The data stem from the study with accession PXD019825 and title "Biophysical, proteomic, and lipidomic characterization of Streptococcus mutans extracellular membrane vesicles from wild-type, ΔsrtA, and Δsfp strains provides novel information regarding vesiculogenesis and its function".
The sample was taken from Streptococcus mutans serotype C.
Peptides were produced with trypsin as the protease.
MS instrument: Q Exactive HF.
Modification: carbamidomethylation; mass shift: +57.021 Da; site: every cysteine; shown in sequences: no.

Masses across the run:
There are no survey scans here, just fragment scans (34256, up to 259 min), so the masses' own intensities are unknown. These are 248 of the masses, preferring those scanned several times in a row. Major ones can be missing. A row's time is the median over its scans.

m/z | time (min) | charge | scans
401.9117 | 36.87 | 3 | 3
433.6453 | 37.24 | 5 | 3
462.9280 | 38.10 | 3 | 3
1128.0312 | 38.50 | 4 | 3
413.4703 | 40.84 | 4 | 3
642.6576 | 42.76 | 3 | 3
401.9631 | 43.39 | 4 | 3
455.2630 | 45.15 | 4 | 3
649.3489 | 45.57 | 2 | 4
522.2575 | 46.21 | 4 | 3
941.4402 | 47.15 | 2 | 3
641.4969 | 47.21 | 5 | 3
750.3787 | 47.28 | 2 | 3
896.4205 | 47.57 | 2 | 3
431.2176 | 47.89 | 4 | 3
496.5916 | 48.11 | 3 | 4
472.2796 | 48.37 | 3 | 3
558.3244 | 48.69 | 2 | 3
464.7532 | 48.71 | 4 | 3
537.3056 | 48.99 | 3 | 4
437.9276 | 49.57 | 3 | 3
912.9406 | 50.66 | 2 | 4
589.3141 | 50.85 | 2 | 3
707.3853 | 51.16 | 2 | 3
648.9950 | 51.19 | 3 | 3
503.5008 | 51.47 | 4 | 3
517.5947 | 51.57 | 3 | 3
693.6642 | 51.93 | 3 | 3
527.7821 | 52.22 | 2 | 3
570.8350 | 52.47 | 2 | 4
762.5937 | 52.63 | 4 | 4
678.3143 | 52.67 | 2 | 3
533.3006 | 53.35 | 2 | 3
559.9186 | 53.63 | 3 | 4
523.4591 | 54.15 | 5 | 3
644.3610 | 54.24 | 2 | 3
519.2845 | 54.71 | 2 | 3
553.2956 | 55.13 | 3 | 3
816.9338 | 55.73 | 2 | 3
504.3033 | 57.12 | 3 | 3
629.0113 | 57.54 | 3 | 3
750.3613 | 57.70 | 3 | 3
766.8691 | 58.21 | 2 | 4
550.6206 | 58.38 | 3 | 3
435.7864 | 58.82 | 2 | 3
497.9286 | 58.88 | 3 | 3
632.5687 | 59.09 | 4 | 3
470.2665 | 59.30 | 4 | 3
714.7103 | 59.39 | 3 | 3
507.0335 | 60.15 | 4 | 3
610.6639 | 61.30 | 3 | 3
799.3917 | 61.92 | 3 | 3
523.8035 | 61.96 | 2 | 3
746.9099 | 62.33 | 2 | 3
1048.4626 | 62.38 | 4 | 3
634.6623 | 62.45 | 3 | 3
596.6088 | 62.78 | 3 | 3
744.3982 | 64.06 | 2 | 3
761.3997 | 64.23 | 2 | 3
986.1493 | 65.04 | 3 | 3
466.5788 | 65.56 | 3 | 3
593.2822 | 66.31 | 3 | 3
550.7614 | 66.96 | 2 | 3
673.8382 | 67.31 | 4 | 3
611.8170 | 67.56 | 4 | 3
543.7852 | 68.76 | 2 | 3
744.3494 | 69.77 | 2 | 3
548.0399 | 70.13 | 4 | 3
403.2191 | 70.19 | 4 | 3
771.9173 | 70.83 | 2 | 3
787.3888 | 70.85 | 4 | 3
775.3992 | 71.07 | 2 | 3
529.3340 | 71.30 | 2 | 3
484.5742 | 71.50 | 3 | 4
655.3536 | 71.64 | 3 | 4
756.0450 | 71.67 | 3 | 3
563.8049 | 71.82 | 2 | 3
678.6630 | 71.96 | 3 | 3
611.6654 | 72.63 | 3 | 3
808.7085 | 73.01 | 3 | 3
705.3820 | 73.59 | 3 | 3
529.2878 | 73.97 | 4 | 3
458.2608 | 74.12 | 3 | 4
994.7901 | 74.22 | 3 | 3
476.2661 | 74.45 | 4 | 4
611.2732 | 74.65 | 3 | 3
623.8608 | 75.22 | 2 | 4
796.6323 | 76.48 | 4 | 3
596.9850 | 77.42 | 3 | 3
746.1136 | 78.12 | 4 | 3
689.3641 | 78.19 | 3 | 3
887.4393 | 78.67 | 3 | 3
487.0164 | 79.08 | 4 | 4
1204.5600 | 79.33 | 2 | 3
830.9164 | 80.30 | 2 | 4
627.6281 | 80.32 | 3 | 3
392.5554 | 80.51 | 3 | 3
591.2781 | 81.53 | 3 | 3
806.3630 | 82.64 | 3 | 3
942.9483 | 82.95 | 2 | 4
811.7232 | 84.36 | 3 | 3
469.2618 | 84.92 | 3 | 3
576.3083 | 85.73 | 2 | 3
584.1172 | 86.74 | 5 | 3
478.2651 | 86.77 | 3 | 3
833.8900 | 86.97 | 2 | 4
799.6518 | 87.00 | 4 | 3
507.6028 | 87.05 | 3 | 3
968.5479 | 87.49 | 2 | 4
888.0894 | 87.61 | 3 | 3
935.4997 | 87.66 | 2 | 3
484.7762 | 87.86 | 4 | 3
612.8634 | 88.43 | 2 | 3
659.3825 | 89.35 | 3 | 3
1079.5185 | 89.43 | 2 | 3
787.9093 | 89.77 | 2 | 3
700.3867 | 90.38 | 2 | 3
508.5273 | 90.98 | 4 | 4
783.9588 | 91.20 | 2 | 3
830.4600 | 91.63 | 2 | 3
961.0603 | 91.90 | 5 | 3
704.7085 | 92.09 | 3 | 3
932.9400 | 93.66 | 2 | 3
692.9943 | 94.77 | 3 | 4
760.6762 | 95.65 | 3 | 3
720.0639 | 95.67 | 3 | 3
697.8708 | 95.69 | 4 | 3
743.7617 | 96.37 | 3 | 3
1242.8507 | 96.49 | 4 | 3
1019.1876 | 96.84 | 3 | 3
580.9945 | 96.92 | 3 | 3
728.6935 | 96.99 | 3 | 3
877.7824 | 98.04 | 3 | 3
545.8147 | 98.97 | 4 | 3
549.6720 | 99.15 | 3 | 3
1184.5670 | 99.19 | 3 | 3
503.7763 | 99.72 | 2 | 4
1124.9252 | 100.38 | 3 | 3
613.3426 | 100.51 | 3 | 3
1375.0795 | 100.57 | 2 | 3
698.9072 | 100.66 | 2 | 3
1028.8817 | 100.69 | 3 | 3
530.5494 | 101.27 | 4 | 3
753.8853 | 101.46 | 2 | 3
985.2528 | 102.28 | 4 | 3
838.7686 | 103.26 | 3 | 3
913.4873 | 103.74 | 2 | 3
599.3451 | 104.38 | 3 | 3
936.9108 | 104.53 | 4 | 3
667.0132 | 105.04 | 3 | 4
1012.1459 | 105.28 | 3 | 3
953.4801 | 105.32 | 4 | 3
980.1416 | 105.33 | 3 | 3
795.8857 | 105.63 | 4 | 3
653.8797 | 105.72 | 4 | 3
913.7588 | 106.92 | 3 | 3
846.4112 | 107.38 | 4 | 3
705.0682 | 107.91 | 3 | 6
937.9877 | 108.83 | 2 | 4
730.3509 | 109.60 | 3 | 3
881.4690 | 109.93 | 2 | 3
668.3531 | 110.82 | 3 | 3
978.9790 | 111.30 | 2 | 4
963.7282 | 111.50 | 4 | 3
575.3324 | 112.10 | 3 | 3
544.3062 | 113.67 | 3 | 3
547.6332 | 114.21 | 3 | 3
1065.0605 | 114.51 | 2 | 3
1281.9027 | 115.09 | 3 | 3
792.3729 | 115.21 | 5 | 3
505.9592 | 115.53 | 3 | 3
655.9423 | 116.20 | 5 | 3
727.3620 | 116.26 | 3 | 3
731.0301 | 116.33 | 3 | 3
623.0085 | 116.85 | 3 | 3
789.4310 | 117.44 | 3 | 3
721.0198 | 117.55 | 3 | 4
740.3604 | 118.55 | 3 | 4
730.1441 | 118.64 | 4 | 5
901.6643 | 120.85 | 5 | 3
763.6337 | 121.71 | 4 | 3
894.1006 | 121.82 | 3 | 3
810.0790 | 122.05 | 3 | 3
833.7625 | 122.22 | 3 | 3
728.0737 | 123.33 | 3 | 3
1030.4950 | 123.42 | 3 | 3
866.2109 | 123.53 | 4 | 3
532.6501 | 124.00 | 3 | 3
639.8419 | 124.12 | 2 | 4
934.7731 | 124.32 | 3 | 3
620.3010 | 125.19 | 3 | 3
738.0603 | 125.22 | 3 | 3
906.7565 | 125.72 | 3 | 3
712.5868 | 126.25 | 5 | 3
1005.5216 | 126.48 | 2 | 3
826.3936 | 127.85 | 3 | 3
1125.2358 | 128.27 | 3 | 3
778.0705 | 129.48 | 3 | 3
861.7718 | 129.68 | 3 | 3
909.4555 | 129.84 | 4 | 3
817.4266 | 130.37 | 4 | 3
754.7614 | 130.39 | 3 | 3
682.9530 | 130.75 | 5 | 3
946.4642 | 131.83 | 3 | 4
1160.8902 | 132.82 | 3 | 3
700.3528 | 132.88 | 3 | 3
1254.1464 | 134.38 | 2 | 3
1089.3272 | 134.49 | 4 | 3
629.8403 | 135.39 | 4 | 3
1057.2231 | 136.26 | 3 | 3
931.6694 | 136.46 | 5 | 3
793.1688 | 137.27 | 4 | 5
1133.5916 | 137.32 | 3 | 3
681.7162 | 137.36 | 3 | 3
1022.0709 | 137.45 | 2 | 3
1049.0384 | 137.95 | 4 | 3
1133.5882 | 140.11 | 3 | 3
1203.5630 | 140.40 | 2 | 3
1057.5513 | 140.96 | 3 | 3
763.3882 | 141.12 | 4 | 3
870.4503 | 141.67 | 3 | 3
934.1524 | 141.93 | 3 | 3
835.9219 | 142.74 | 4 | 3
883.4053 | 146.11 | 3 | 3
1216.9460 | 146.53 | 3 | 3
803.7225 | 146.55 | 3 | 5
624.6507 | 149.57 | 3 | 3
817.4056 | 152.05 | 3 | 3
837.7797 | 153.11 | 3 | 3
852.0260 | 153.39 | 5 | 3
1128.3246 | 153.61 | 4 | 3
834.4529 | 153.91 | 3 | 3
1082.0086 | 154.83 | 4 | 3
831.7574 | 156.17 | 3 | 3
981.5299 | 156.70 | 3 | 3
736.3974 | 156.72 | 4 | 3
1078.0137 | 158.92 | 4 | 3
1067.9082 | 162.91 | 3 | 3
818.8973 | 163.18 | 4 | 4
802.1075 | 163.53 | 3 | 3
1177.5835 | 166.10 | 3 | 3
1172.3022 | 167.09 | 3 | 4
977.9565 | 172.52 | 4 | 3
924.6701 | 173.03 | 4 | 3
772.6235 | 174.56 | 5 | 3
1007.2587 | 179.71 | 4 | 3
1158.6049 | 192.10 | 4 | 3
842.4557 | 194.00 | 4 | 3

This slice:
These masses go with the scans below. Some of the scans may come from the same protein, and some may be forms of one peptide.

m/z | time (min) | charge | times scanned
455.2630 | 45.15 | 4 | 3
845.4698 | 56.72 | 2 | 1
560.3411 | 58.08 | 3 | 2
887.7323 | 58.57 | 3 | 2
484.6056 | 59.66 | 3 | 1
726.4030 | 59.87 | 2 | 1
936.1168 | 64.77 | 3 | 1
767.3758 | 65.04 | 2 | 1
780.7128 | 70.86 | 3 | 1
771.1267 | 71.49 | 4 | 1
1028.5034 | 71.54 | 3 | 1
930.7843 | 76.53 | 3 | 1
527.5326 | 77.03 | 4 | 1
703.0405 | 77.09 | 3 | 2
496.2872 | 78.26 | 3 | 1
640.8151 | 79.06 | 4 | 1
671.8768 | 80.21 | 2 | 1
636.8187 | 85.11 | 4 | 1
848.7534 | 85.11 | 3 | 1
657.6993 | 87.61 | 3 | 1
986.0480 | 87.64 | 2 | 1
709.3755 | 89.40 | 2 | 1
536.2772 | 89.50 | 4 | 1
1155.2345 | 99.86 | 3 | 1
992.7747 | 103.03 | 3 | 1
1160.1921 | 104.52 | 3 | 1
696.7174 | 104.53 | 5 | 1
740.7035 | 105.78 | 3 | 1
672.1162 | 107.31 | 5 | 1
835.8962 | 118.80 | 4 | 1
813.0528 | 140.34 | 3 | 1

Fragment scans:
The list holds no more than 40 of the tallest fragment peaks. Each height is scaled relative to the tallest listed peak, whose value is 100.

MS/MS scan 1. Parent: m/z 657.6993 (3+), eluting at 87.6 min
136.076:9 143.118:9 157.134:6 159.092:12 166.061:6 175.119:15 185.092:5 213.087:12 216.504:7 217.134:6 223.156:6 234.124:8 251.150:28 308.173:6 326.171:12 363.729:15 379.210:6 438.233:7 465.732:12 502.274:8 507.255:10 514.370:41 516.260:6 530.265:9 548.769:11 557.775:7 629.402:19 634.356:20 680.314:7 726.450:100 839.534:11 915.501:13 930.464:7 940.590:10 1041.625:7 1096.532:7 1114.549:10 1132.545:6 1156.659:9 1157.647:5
Leading candidate: LHLGHAWDTTLPDIIIR, 0.99
Fragment assignments: 159.092: imm. W, 175.119: y1, 185.092: int. PD-CO, 213.087: int. PD, 223.156: a2, 251.150: b2, 308.173: int. HLG, 326.171: int. LPD, 363.729: y6(2+), 379.210: int. LGHA, 465.732: b8(2+), 507.255: b9-H2O(2+), 514.370: y4, 516.260: b9(2+), 557.775: b10-H2O(2+), 629.402: y5, 726.450: y6, 839.534: y7, 930.464: b8, 940.590: y8, 1041.625: y9, 1114.549: b10-H2O, 1132.545: b10, 1156.659: y10

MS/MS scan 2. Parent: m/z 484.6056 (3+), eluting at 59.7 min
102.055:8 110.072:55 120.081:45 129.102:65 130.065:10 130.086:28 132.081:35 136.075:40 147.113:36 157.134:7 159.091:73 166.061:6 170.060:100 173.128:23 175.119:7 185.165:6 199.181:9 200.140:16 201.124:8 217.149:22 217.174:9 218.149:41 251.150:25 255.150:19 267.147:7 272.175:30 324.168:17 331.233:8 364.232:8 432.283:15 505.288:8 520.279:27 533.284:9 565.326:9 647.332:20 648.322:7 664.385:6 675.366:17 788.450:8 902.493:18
Leading candidate: WILHNLNETIAK, 0.99
Fragment assignments: 102.055: imm. E, 110.072: imm. H, 129.102: y1-H2O, 130.086: y1-NH3, 147.113: y1, 159.091: imm. W, 200.140: y2-H2O, 201.124: y2-NH3, 218.149: y2, 251.150: int. LH, 272.175: a2, 324.168: b5-NH3(2+), 331.233: y3, 364.232: int. ILH, 432.283: y4, 520.279: y9(2+), 647.332: b5-NH3, 675.366: y6, 788.450: y7, 902.493: y8

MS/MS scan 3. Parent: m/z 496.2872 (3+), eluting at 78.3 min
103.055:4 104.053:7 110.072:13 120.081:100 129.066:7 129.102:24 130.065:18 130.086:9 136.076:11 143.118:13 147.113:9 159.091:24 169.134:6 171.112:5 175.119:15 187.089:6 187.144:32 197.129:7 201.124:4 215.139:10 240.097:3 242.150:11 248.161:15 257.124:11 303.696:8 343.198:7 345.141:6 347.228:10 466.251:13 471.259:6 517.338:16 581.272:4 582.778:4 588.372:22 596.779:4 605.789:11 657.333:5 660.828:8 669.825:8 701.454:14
Leading candidate: none found

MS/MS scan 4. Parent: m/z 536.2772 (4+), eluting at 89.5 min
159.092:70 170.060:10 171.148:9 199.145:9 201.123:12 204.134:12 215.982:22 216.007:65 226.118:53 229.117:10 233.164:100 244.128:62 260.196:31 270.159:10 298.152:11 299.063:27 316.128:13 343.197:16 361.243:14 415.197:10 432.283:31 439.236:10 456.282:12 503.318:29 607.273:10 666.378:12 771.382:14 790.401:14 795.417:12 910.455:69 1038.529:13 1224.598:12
Leading candidate: FLDKVWEWKDEYAATIK, 0.99
Fragment assignments: 159.092: imm. W, 201.123: int. LD-CO, 229.117: int. LD, 233.164: a2, 244.128: b4-NH3(2+), 260.196: y2, 316.128: int. WE, 343.197: int. DKV, 361.243: y3, 415.197: int. VWE, 432.283: y4, 456.282: int. LDKV, 503.318: y5, 666.378: y6, 795.417: y7, 910.455: y8, 1038.529: y9

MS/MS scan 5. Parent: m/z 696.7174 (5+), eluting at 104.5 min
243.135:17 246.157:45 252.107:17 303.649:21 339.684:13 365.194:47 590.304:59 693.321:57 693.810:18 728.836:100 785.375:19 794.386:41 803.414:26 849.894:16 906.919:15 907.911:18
Leading candidate: HNLPQVNVMNDDGTMNELAGEFAGMDRFEAR at M+1, 0.90
Fragment assignments: 243.135: int. EL, 246.157: y2, 252.107: b2, 339.684: y5(2+), 365.194: b3, 590.304: b5, 693.321: y12(2+), 728.836: y13(2+), 785.375: y14(2+), 803.414: b7, 849.894: y15(2+), 906.919: y16(2+)

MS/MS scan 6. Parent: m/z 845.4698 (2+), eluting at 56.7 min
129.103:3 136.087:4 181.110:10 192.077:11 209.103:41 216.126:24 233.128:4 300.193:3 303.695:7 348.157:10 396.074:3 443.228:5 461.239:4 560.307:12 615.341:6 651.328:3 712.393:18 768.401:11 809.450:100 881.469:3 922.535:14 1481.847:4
Leading candidate: AHPYSIVIPPPNVTGK, 0.90
Fragment assignments: 129.103: y1-H2O, 181.110: a2, 209.103: b2, 300.193: int. SIV, 348.157: int. PYS, 461.239: int. PYSI, 560.307: int. PYSIV, 615.341: y6, 651.328: b6-H2O, 712.393: y7, 768.401: b7, 809.450: y8, 922.535: y9, 1481.847: y14

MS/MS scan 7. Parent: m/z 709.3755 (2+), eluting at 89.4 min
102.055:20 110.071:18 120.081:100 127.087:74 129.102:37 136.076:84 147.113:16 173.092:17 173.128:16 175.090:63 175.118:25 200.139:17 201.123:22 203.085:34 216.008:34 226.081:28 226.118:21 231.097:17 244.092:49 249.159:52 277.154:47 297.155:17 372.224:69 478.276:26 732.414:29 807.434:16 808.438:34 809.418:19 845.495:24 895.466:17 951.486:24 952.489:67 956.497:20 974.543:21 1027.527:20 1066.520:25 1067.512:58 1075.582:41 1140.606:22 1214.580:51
Leading candidate: ENVTEITEEILK, 0.99
Fragment assignments: 102.055: a1, 129.102: y1-H2O, 147.113: y1, 226.081: b2-H2O, 244.092: b2, 732.414: y6, 845.495: y7, 974.543: y8, 1075.582: y9
Probably co-isolated: AMFDGSSIEGFVR, charge 2, m/z 708.34; its peaks: 175.118: y1, 203.085: b2, 478.276: y4, 807.434: y7, 951.486: y9, 1066.520: y10

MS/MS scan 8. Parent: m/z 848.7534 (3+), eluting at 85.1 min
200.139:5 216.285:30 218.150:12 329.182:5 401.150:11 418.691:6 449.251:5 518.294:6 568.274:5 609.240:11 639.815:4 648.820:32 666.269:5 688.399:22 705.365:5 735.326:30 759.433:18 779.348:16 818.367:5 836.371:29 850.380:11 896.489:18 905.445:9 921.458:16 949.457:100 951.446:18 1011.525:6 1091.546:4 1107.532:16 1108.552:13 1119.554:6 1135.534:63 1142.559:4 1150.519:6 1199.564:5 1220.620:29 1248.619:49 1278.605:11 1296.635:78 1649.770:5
Leading candidate: RMQGFDTLWLPGMDHAGIATQAK, 0.99
Fragment assignments: 200.139: y2-H2O, 218.150: y2, 329.182: y3-NH3, 401.150: int. PGMD, 418.691: b7(2+), 518.294: y5, 568.274: b9(2+), 639.815: y13-H2O(2+), 648.820: y13(2+), 688.399: y7, 705.365: y14(2+), 735.326: b6, 759.433: y8, 818.367: b7-H2O, 836.371: b7, 896.489: y9, 921.458: a8, 949.457: b8, 1011.525: y10, 1135.534: b9, 1142.559: y11, 1199.564: y12, 1220.620: a10, 1248.619: b10, 1278.605: y13-H2O, 1296.635: y13

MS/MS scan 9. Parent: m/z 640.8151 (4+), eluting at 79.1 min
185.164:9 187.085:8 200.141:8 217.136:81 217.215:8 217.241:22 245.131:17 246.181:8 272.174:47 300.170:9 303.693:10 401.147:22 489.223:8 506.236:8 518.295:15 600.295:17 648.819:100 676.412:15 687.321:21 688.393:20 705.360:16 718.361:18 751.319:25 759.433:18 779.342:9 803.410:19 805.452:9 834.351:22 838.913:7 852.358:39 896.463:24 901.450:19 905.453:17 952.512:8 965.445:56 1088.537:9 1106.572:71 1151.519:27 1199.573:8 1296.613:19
Compared with scan 8, this peptide measures about 15.99 Da heavier. Shared peaks include scan 8's y5, y7, y8, y12, y13, y13(2+) and y14(2+). Moved by the same mass: that scan's b6 to 751.319, b7 to 852.358, b8 to 965.445, b9 to 1151.519.
Leading candidate: RM(ox)QGFDTLWLPGMDHAGIATQAK, 0.90
Fragment assignments: 272.174: int. LW-CO, 300.170: int. LW, 401.147: int. PGMD, 489.223: b4, 518.295: y5, 600.295: y12(2+), 648.819: y13(2+), 687.321: b6-CH4SO, 688.393: y7, 705.360: y14(2+), 751.319: b6, 759.433: y8, 834.351: b7-H2O, 852.358: b7, 896.463: y17-H2O(2+), 901.450: b8-CH4SO, 905.453: y17(2+), 965.445: b8, 1151.519: b9, 1199.573: y12, 1296.613: y13

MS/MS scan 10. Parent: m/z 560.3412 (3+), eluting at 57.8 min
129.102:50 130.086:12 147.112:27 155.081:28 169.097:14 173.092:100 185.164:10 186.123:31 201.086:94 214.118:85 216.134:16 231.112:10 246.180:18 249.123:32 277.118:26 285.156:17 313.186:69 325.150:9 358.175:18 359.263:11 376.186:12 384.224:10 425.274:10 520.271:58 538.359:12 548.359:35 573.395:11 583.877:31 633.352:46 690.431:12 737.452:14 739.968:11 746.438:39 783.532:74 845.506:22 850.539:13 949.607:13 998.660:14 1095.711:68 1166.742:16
Leading candidate: AEVNVAPSKPITILVK, 0.99
Fragment assignments: 129.102: y1-H2O, 130.086: y1-NH3, 147.112: y1, 169.097: int. AP, 173.092: a2, 186.123: int. VN-CO, 201.086: b2, 214.118: int. VN, 216.134: int. SK, 246.180: y2, 285.156: int. NVA, 313.186: int. VNV, 359.263: y3, 384.224: int. VNVA, 425.274: int. PITI, 538.359: int. PITIL, 548.359: y10(2+), 573.395: y5, 583.877: y11(2+), 690.431: y13(2+), 739.968: y14(2+), 783.532: y7, 998.660: y9, 1095.711: y10, 1166.742: y11
Probably co-isolated: EFVLIGAGSTK, charge 2, m/z 561.31; its peaks: 277.118: b2, 376.186: b3, 520.271: y6, 633.352: y7, 746.438: y8, 845.506: y9

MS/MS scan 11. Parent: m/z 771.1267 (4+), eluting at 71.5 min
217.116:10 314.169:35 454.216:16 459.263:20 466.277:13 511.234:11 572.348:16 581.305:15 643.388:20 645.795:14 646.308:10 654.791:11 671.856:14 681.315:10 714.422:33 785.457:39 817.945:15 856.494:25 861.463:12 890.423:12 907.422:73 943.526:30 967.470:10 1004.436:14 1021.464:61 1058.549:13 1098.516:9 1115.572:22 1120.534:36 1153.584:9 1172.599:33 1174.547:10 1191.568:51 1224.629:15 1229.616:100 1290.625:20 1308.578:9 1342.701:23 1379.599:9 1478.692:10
Leading candidate: ALEVATTRPETMFGDTAVAVNPNDDRYK, 0.90
Fragment assignments: 314.169: b3, 454.216: y7(2+), 466.277: y3, 511.234: y8(2+), 581.305: y4, 890.423: y24(3+), 907.422: y7, 1004.436: y8-NH3, 1021.464: y8, 1120.534: y9, 1174.547: y10-NH3, 1191.568: y10, 1290.625: y11
Probably co-isolated: SIIGGGDSAAAAINLGR, charge 2, m/z 771.92; its peaks: 459.263: y4, 572.348: y5, 643.388: y6, 714.422: y7, 785.457: y8, 856.494: y9, 943.526: y10, 1058.549: y11, 1115.572: y12, 1172.599: y13, 1229.616: y14, 1342.701: y15

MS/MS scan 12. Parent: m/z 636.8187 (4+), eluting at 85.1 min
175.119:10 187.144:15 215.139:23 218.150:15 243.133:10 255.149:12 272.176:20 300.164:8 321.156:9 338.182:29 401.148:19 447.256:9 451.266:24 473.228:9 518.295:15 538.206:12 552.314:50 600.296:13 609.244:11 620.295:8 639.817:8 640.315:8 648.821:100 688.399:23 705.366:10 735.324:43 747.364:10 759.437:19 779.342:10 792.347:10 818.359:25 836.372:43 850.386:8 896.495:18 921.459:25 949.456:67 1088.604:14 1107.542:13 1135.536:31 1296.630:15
Same neutral mass as scan 8, at another charge and at about the same time. Shared peaks include that scan's y2, y5, y7, y8, y9, y13, y13(2+) and y14(2+).
Leading candidate: RMQGFDTLWLPGMDHAGIATQAK, 0.99
Fragment assignments: 187.144: int. TL-CO, 215.139: int. TL, 218.150: y2, 401.148: int. PGMD, 447.256: y4, 473.228: b4, 518.295: y5, 538.206: int. PGMDH, 600.296: y12(2+), 609.244: int. PGMDHA, 620.295: b5, 639.817: y13-H2O(2+), 640.315: y13-H2O(2+) M+1, 648.821: y13(2+), 688.399: y7, 705.366: y14(2+), 735.324: b6, 759.437: y8, 818.359: b7-H2O, 836.372: b7, 896.495: y9, 921.459: a8, 949.456: b8, 1107.542: a9, 1135.536: b9, 1296.630: y13

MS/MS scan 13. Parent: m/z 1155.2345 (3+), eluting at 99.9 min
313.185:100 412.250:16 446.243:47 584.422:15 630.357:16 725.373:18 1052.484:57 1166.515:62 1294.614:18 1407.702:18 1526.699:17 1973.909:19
Leading candidate: LAQVADTCGLLFVTGSYSTALKNPDDTSYQVK at M+1, 0.90
Fragment assignments: 313.185: b3, 412.250: b4, 725.373: y6, 1052.484: y9, 1166.515: y10, 1294.614: y11, 1407.702: y12, 1973.909: y18

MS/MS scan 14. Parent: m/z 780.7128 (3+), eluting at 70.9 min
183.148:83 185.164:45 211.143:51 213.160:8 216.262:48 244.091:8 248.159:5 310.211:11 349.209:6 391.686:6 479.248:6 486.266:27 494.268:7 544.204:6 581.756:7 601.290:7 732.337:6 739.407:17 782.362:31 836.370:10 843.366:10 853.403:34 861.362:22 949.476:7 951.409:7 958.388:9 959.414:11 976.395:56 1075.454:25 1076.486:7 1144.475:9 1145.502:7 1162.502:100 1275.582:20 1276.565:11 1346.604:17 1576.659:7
Leading candidate: IVPIVNENDAISVDEMDHTTK, 0.90
Fragment assignments: 183.148: int. PI-CO, 185.164: a2, 211.143: int. PI, 213.160: b2, 244.091: int. NE, 248.159: y2, 310.211: b3, 349.209: y3, 486.266: y4, 581.756: y10(2+), 601.290: y5, 732.337: y6, 843.366: y7-H2O, 861.362: y7, 958.388: y8-H2O, 959.414: y17(2+), 976.395: y8, 1075.454: y9, 1144.475: y10-H2O, 1162.502: y10, 1275.582: y11, 1346.604: y12

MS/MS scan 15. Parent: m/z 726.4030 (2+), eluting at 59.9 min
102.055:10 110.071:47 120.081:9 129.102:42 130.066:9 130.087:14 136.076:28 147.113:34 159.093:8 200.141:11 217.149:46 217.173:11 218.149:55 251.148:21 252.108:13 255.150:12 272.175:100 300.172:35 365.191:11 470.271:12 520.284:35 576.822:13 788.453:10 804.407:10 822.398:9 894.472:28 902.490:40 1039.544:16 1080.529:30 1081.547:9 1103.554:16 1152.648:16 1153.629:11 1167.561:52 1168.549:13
The same neutral mass as scan 2, in a different charge state and at about the same time. The peaks in common include that scan's y1, y2, y7, y8 and y9(2+).
Leading candidate: WILHNLNETIAK, 0.99
Fragment assignments: 102.055: imm. E, 110.071: imm. H, 129.102: y1-H2O, 130.087: y1-NH3, 147.113: y1, 159.093: imm. W, 200.141: y2-H2O, 218.149: y2, 251.148: int. LH, 252.108: int. HN, 272.175: a2, 300.172: b2, 365.191: int. LHN, 520.284: y9(2+), 576.822: y10(2+), 788.453: y7, 902.490: y8, 1039.544: y9, 1103.554: b9-H2O, 1152.648: y10

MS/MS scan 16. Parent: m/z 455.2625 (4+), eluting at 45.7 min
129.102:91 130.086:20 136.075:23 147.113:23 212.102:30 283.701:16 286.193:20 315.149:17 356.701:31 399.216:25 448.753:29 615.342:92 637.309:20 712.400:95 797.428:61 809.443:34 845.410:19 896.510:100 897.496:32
Compared with scan 6, this peptide measures about 128.10 Da heavier. Shared peaks include that scan's y6, y7 and y8. Shifted by that mass: that scan's b7 to 896.510 (b8 here).
Leading candidate: KAHPYSIVIPPPNVTGK, 0.90
Fragment assignments: 129.102: y1-H2O, 130.086: y1-NH3, 136.075: imm. Y, 147.113: y1, 212.102: int. PN, 356.701: y7(2+), 399.216: b7(2+), 448.753: b8(2+), 615.342: y6, 712.400: y7, 797.428: b7, 809.443: y8, 896.510: b8

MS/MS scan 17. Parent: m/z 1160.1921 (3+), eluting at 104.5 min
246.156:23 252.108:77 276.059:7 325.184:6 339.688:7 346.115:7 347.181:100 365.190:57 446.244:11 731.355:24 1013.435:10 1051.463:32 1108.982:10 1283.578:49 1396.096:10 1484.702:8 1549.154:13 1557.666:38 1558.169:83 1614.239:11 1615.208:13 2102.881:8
Leading candidate: HNLPQVNVMNDDGTMNELAGEFAGMDRFEAR, 0.60
Fragment assignments: 246.156: y2, 252.108: b2, 325.184: int. NLP, 339.688: y5(2+), 347.181: b3-H2O, 365.190: b3, 1051.463: y19(2+), 1108.982: y20(2+), 1549.154: y28-NH3(2+), 1557.666: y28(2+), 1558.169: y28(2+) M+1, 1614.239: y29(2+)

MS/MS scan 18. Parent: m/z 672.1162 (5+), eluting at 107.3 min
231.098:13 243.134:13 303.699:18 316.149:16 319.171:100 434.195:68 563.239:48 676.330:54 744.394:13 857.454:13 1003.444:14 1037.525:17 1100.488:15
Leading candidate: TALSDIEVIHKDVEGAFYHM(ox)NYMLEDGSR, 0.40; alternatively TALSDIEVIHKDVEGAFYHMNYM(ox)LEDGSR, 0.20
Localization is not certain.
Fragment assignments, taking the likeliest candidate: 243.134: int. IE, 316.149: int. LSD, 319.171: y3, 434.195: y4, 563.239: y5, 676.330: y6

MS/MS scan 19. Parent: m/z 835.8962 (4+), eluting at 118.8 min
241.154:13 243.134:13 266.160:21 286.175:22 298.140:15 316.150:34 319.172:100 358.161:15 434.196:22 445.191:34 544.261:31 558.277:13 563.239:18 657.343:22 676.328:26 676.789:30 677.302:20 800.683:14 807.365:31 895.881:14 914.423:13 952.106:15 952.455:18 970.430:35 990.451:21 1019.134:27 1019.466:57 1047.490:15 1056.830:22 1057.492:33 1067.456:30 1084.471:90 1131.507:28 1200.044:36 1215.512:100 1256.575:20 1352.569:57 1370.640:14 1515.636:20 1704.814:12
Leading candidate: TALSDIEVIHKDVEGAFYHMNYMLEDGSR, 0.99
Fragment assignments: 243.134: int. IE, 266.160: int. HK, 286.175: b3, 298.140: int. LSD-H2O, 316.150: int. LSD, 319.172: y3, 358.161: int. DIE, 434.196: y4, 445.191: int. SDIE, 563.239: y5, 676.328: y6, 676.789: y11(2+), 807.365: y7, 895.881: y15(2+), 970.430: y8, 1019.134: y26(3+), 1019.466: y26(3+) M+1, 1056.830: y27(3+), 1067.456: y18(2+), 1084.471: y9, 1131.507: y19(2+), 1200.044: y20(2+), 1215.512: y10, 1256.575: y21(2+), 1352.569: y11, 1370.640: y23(2+), 1515.636: y12

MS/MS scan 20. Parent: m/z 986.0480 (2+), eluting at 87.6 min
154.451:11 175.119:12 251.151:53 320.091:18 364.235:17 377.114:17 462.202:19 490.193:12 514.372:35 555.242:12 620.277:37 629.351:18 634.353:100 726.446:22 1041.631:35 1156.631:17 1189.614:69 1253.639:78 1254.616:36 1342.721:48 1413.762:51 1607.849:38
Same neutral mass as scan 1, in a different charge state and at about the same time. Recurring here: that scan's b2, y1, y4, y6 and y9.
Leading candidate: LHLGHAWDTTLPDIIIR, 0.99
Fragment assignments: 175.119: y1, 251.151: b2, 364.235: b3, 514.372: y4, 629.351: b6, 726.446: y6, 1041.631: y9, 1342.721: y11, 1413.762: y12, 1607.849: y14
Probably co-isolated: GDM(ox)GIEVPFEM(ox)VPVYQK, charge 2, m/z 985.97; its peaks: 320.091: b3, 377.114: b4, 490.193: b5, 634.353: y5

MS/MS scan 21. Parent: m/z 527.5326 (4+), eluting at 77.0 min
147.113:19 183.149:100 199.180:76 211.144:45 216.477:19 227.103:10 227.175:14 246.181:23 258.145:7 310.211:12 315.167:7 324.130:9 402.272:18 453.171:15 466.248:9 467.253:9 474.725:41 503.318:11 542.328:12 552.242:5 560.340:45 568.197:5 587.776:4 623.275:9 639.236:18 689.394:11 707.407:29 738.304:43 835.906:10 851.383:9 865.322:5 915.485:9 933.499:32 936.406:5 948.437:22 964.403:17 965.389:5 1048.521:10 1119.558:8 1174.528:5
Leading candidate: LIPIVADEHADPEFGTGVVK, 0.99
Fragment assignments: 147.113: y1, 183.149: int. IP-CO, 199.180: a2, 211.144: int. IP, 227.103: int. PE, 227.175: b2, 246.181: y2, 258.145: int. TGV, 310.211: int. PIV, 315.167: int. GTGV, 324.130: int. HAD, 402.272: y4, 453.171: int. ADEH, 467.253: y9(2+), 503.318: y5, 542.328: y6-H2O, 560.340: y6, 689.394: y7-H2O, 707.407: y7, 835.906: y16(2+), 915.485: y9-H2O, 933.499: y9, 1048.521: y10, 1119.558: y11

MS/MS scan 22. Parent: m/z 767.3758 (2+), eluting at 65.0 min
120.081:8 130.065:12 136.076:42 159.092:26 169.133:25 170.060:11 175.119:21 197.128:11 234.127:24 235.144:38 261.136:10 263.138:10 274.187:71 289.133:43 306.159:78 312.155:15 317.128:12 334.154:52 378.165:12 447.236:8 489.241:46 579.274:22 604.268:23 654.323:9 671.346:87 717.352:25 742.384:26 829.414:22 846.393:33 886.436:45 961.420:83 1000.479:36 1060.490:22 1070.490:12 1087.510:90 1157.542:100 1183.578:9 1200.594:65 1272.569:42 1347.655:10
Leading candidate: WFLSNGSAPGQDVR, 0.99
Fragment assignments: 120.081: imm. F, 159.092: imm. W, 175.119: y1, 274.187: y2, 306.159: a2, 334.154: b2, 447.236: b3, 654.323: y6-NH3, 671.346: y6, 742.384: y7, 829.414: y8, 886.436: y9, 1000.479: y10, 1070.490: y11-NH3, 1087.510: y11, 1183.578: y12-NH3, 1200.594: y12, 1347.655: y13
Probably co-isolated: VYDPVDELDGQER, charge 2, m/z 767.85; its peaks: 263.138: b2, 378.165: b3, 489.241: y4, 604.268: y5, 717.352: y6, 846.393: y7, 961.420: y8, 1060.490: y9, 1157.542: y10, 1272.569: y11

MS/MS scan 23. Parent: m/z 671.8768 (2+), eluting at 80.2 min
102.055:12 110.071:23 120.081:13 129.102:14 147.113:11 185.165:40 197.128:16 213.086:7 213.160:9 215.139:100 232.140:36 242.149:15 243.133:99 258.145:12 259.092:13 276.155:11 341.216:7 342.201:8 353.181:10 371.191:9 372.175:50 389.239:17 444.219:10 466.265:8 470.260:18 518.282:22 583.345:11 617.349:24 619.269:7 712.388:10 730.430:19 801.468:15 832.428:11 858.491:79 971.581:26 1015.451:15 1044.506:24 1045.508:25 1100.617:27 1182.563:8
Leading candidate: LEEIGALVEIEK, 0.99
Fragment assignments: 102.055: imm. E, 129.102: y1-H2O, 147.113: y1, 185.165: int. LV-CO, 213.160: int. LV, 215.139: a2, 242.149: int. IGA, 243.133: b2, 258.145: y2-H2O, 259.092: int. EE, 276.155: y2, 341.216: int. GALV, 342.201: int. LVE, 371.191: int. EIGA, 372.175: b3, 389.239: y3, 518.282: y4, 617.349: y5, 730.430: y6, 801.468: y7, 858.491: y8, 971.581: y9, 1100.617: y10

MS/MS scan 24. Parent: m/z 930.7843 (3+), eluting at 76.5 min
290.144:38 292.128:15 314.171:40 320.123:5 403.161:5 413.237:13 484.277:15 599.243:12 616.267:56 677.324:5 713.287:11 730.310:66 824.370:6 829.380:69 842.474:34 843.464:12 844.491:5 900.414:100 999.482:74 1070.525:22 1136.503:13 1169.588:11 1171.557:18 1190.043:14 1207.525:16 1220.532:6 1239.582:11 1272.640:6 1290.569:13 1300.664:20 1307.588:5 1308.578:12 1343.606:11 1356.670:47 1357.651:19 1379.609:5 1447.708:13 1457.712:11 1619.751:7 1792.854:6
Relative to scan 11, the neutral mass is about 291.15 Da lighter. The peaks in common include scan 11's b3. Shifted by that mass: that scan's y7 to 616.267 (y5 here), y8 to 730.310 (y6 here), y9 to 829.380 (y7 here), y10 to 900.414 (y8 here), y11 to 999.482 (y9 here).
Leading candidate: ALEVATTRPETMFGDTAVAVNPNDDR, 0.99
Fragment assignments: 290.144: y2, 314.171: b3, 320.123: int. FGD, 413.237: b4, 484.277: b5, 599.243: y5-NH3, 616.267: y5, 713.287: y6-NH3, 730.310: y6, 829.380: y7, 842.474: b8, 900.414: y8, 999.482: y9, 1070.525: y10, 1171.557: y11, 1300.664: b12, 1343.606: y13, 1447.708: b13, 1619.751: b15

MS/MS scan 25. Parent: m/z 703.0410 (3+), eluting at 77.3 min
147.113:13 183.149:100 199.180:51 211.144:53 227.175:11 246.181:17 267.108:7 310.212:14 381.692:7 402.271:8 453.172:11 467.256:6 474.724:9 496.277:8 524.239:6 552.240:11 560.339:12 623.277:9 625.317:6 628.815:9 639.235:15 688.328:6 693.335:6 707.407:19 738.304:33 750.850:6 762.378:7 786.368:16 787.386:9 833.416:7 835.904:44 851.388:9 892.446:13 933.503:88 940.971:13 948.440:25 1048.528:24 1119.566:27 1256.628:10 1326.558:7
Same neutral mass as scan 21, in a different charge state and at about the same time. Shared peaks include scan 21's y4, y6, y7, y9, y9(2+), y10, y11 and y16(2+).
Leading candidate: LIPIVADEHADPEFGTGVVK, 0.99
Fragment assignments: 147.113: y1, 183.149: int. IP-CO, 199.180: a2, 211.144: int. IP, 227.175: b2, 246.181: y2, 267.108: int. EH, 310.212: int. PIV, 402.271: y4, 453.172: int. ADEH, 467.256: y9(2+), 496.277: int. PIVAD, 560.339: y6, 625.317: int. PIVADE, 628.815: y12(2+), 693.335: y13(2+), 707.407: y7, 750.850: y14(2+), 786.368: y15(2+), 835.904: y16(2+), 892.446: y17(2+), 933.503: y9, 940.971: y18(2+), 1048.528: y10, 1119.566: y11, 1256.628: y12

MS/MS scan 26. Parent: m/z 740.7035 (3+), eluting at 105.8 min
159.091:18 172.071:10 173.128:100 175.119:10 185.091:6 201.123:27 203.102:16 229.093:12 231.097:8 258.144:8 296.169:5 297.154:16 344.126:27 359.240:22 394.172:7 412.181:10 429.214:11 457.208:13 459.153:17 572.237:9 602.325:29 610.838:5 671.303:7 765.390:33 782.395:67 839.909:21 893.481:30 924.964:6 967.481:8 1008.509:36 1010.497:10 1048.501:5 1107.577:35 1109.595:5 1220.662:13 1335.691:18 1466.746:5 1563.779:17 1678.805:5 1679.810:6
Leading candidate: not identified

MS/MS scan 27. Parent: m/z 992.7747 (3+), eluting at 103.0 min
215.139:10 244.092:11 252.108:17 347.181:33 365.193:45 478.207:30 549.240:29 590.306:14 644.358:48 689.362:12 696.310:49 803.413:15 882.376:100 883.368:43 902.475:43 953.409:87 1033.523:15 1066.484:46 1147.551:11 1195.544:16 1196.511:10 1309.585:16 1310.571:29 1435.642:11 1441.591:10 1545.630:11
Leading candidate: HNLPQVNVMNDDGTMNELAGEFAGMDR at M+1, 0.90
Fragment assignments: 244.092: int. NE, 252.108: b2, 347.181: b3-H2O, 365.193: b3, 478.207: y4, 549.240: y5, 590.306: b5, 689.362: b6, 696.310: y6, 803.413: b7, 882.376: y8, 902.475: b8, 953.409: y9, 1033.523: b9, 1066.484: y10, 1147.551: b10, 1195.544: y11, 1309.585: y12

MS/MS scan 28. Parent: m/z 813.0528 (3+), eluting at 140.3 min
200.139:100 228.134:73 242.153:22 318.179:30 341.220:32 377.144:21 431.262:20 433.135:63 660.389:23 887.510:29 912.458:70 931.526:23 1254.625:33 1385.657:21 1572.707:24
Leading candidate: FNDTFLQWMENVHDWVISR, 0.90
Fragment assignments: 377.144: b3, 660.389: y5, 912.458: y7, 1254.625: y10, 1385.657: y11

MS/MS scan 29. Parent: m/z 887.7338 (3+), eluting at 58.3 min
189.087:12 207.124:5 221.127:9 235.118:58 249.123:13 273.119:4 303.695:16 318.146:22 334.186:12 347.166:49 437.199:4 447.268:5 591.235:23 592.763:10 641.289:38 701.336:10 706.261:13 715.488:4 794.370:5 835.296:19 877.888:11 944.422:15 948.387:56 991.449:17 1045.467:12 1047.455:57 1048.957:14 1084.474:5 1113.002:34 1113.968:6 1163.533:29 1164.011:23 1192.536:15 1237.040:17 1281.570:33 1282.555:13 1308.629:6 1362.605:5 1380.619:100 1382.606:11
Leading candidate: none found

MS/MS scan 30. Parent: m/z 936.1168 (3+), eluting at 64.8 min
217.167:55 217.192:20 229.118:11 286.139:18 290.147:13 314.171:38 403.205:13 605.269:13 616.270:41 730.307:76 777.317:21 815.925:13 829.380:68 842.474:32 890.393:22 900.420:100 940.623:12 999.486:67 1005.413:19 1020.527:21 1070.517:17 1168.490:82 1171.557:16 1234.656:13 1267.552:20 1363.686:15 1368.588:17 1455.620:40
Compared with scan 24, this peptide measures about 16.00 Da heavier. The peaks in common include scan 24's y2, y5, y6, y7, y8, y9, y10 and y11.
Leading candidate: ALEVATTRPETM(ox)FGDTAVAVNPNDDR, 0.90
Fragment assignments: 229.118: int. EV, 290.147: y2, 314.171: b3, 616.270: y5, 730.307: y6, 829.380: y7, 842.474: b8, 900.420: y8, 999.486: y9, 1070.517: y10, 1171.557: y11
Probably co-isolated: TTTLSTVYDLGDSDNNR, charge 2, m/z 936.44; its peaks: 403.205: y3, 777.317: y7, 890.393: y8, 1168.490: y10, 1267.552: y11

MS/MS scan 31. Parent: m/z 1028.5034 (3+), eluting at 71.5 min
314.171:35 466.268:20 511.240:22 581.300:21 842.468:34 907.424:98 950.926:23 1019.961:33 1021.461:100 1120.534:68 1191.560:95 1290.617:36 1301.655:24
Leading candidate: ALEVATTRPETMFGDTAVAVNPNDDRYK at M+2, 0.90
Fragment assignments: 314.171: b3, 466.268: y3, 511.240: y8(2+), 581.300: y4, 842.468: b8, 907.424: y7, 1021.461: y8, 1120.534: y9, 1191.560: y10, 1290.617: y23-H2O(2+)

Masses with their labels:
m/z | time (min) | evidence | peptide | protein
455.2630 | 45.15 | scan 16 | KAHPYSIVIPPPNVTGK | a variant or close relative of valS
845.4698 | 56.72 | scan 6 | AHPYSIVIPPPNVTGK | a variant or close relative of valS
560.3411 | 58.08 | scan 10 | AEVNVAPSKPITILVK | valS
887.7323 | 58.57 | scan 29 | not assigned | -
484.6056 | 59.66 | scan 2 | WILHNLNETIAK | valS
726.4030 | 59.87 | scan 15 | WILHNLNETIAK | valS
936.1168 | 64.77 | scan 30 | ALEVATTRPETM(ox)FGDTAVAVNPNDDR | valS
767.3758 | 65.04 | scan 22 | WFLSNGSAPGQDVR | valS
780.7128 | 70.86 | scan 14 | IVPIVNENDAISVDEMDHTTK | proB
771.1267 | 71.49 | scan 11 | ALEVATTRPETMFGDTAVAVNPNDDRYK | valS
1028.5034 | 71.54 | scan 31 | ALEVATTRPETMFGDTAVAVNPNDDRYK at M+2 | valS
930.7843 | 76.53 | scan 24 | ALEVATTRPETMFGDTAVAVNPNDDR | valS
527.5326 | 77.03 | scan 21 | LIPIVADEHADPEFGTGVVK | valS
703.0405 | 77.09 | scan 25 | LIPIVADEHADPEFGTGVVK | valS
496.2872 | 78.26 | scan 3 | not assigned | -
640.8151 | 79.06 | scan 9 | RM(ox)QGFDTLWLPGMDHAGIATQAK | valS
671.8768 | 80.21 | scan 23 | LEEIGALVEIEK | valS
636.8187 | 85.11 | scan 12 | RMQGFDTLWLPGMDHAGIATQAK | valS
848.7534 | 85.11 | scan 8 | RMQGFDTLWLPGMDHAGIATQAK | valS
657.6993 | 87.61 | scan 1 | LHLGHAWDTTLPDIIIR | valS
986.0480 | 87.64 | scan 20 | LHLGHAWDTTLPDIIIR | valS
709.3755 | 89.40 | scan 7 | ENVTEITEEILK | proB
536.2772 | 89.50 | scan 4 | FLDKVWEWKDEYAATIK | valS
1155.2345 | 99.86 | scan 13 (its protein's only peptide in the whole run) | LAQVADTCGLLFVTGSYSTALKNPDDTSYQVK at M+1 | fni (rests on one peptide)
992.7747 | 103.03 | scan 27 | HNLPQVNVMNDDGTMNELAGEFAGMDR at M+1 | valS
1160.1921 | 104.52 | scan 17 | HNLPQVNVMNDDGTMNELAGEFAGMDRFEAR (uncertain) | valS, if the peptide is right
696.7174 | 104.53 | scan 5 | HNLPQVNVMNDDGTMNELAGEFAGMDRFEAR at M+1 | valS
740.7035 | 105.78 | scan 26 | not assigned | -
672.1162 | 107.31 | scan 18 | TALSDIEVIHKDVEGAFYHM(ox)NYMLEDGSR (only a guess) | valS, if the peptide is right
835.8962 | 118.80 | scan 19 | TALSDIEVIHKDVEGAFYHMNYMLEDGSR | valS
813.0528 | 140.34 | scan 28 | FNDTFLQWMENVHDWVISR | valS

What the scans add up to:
- Scans 1, 2, 4, 5, 6, 8, 9, 10, 11, 12, 15, 16, 19, 20, 21, 22, 23, 24, 25, 27, 28, 30 and 31: 16 peptides of Valine--tRNA ligase (valS, Q8DSL1) or of its close relatives. Scans 17 and 18 may belong here too.
- Scans 7 and 14: 2 peptides of Glutamate 5-kinase (proB, Q8DVN0). These scans cover residues 136-156 and 200-211 of its 269 residues.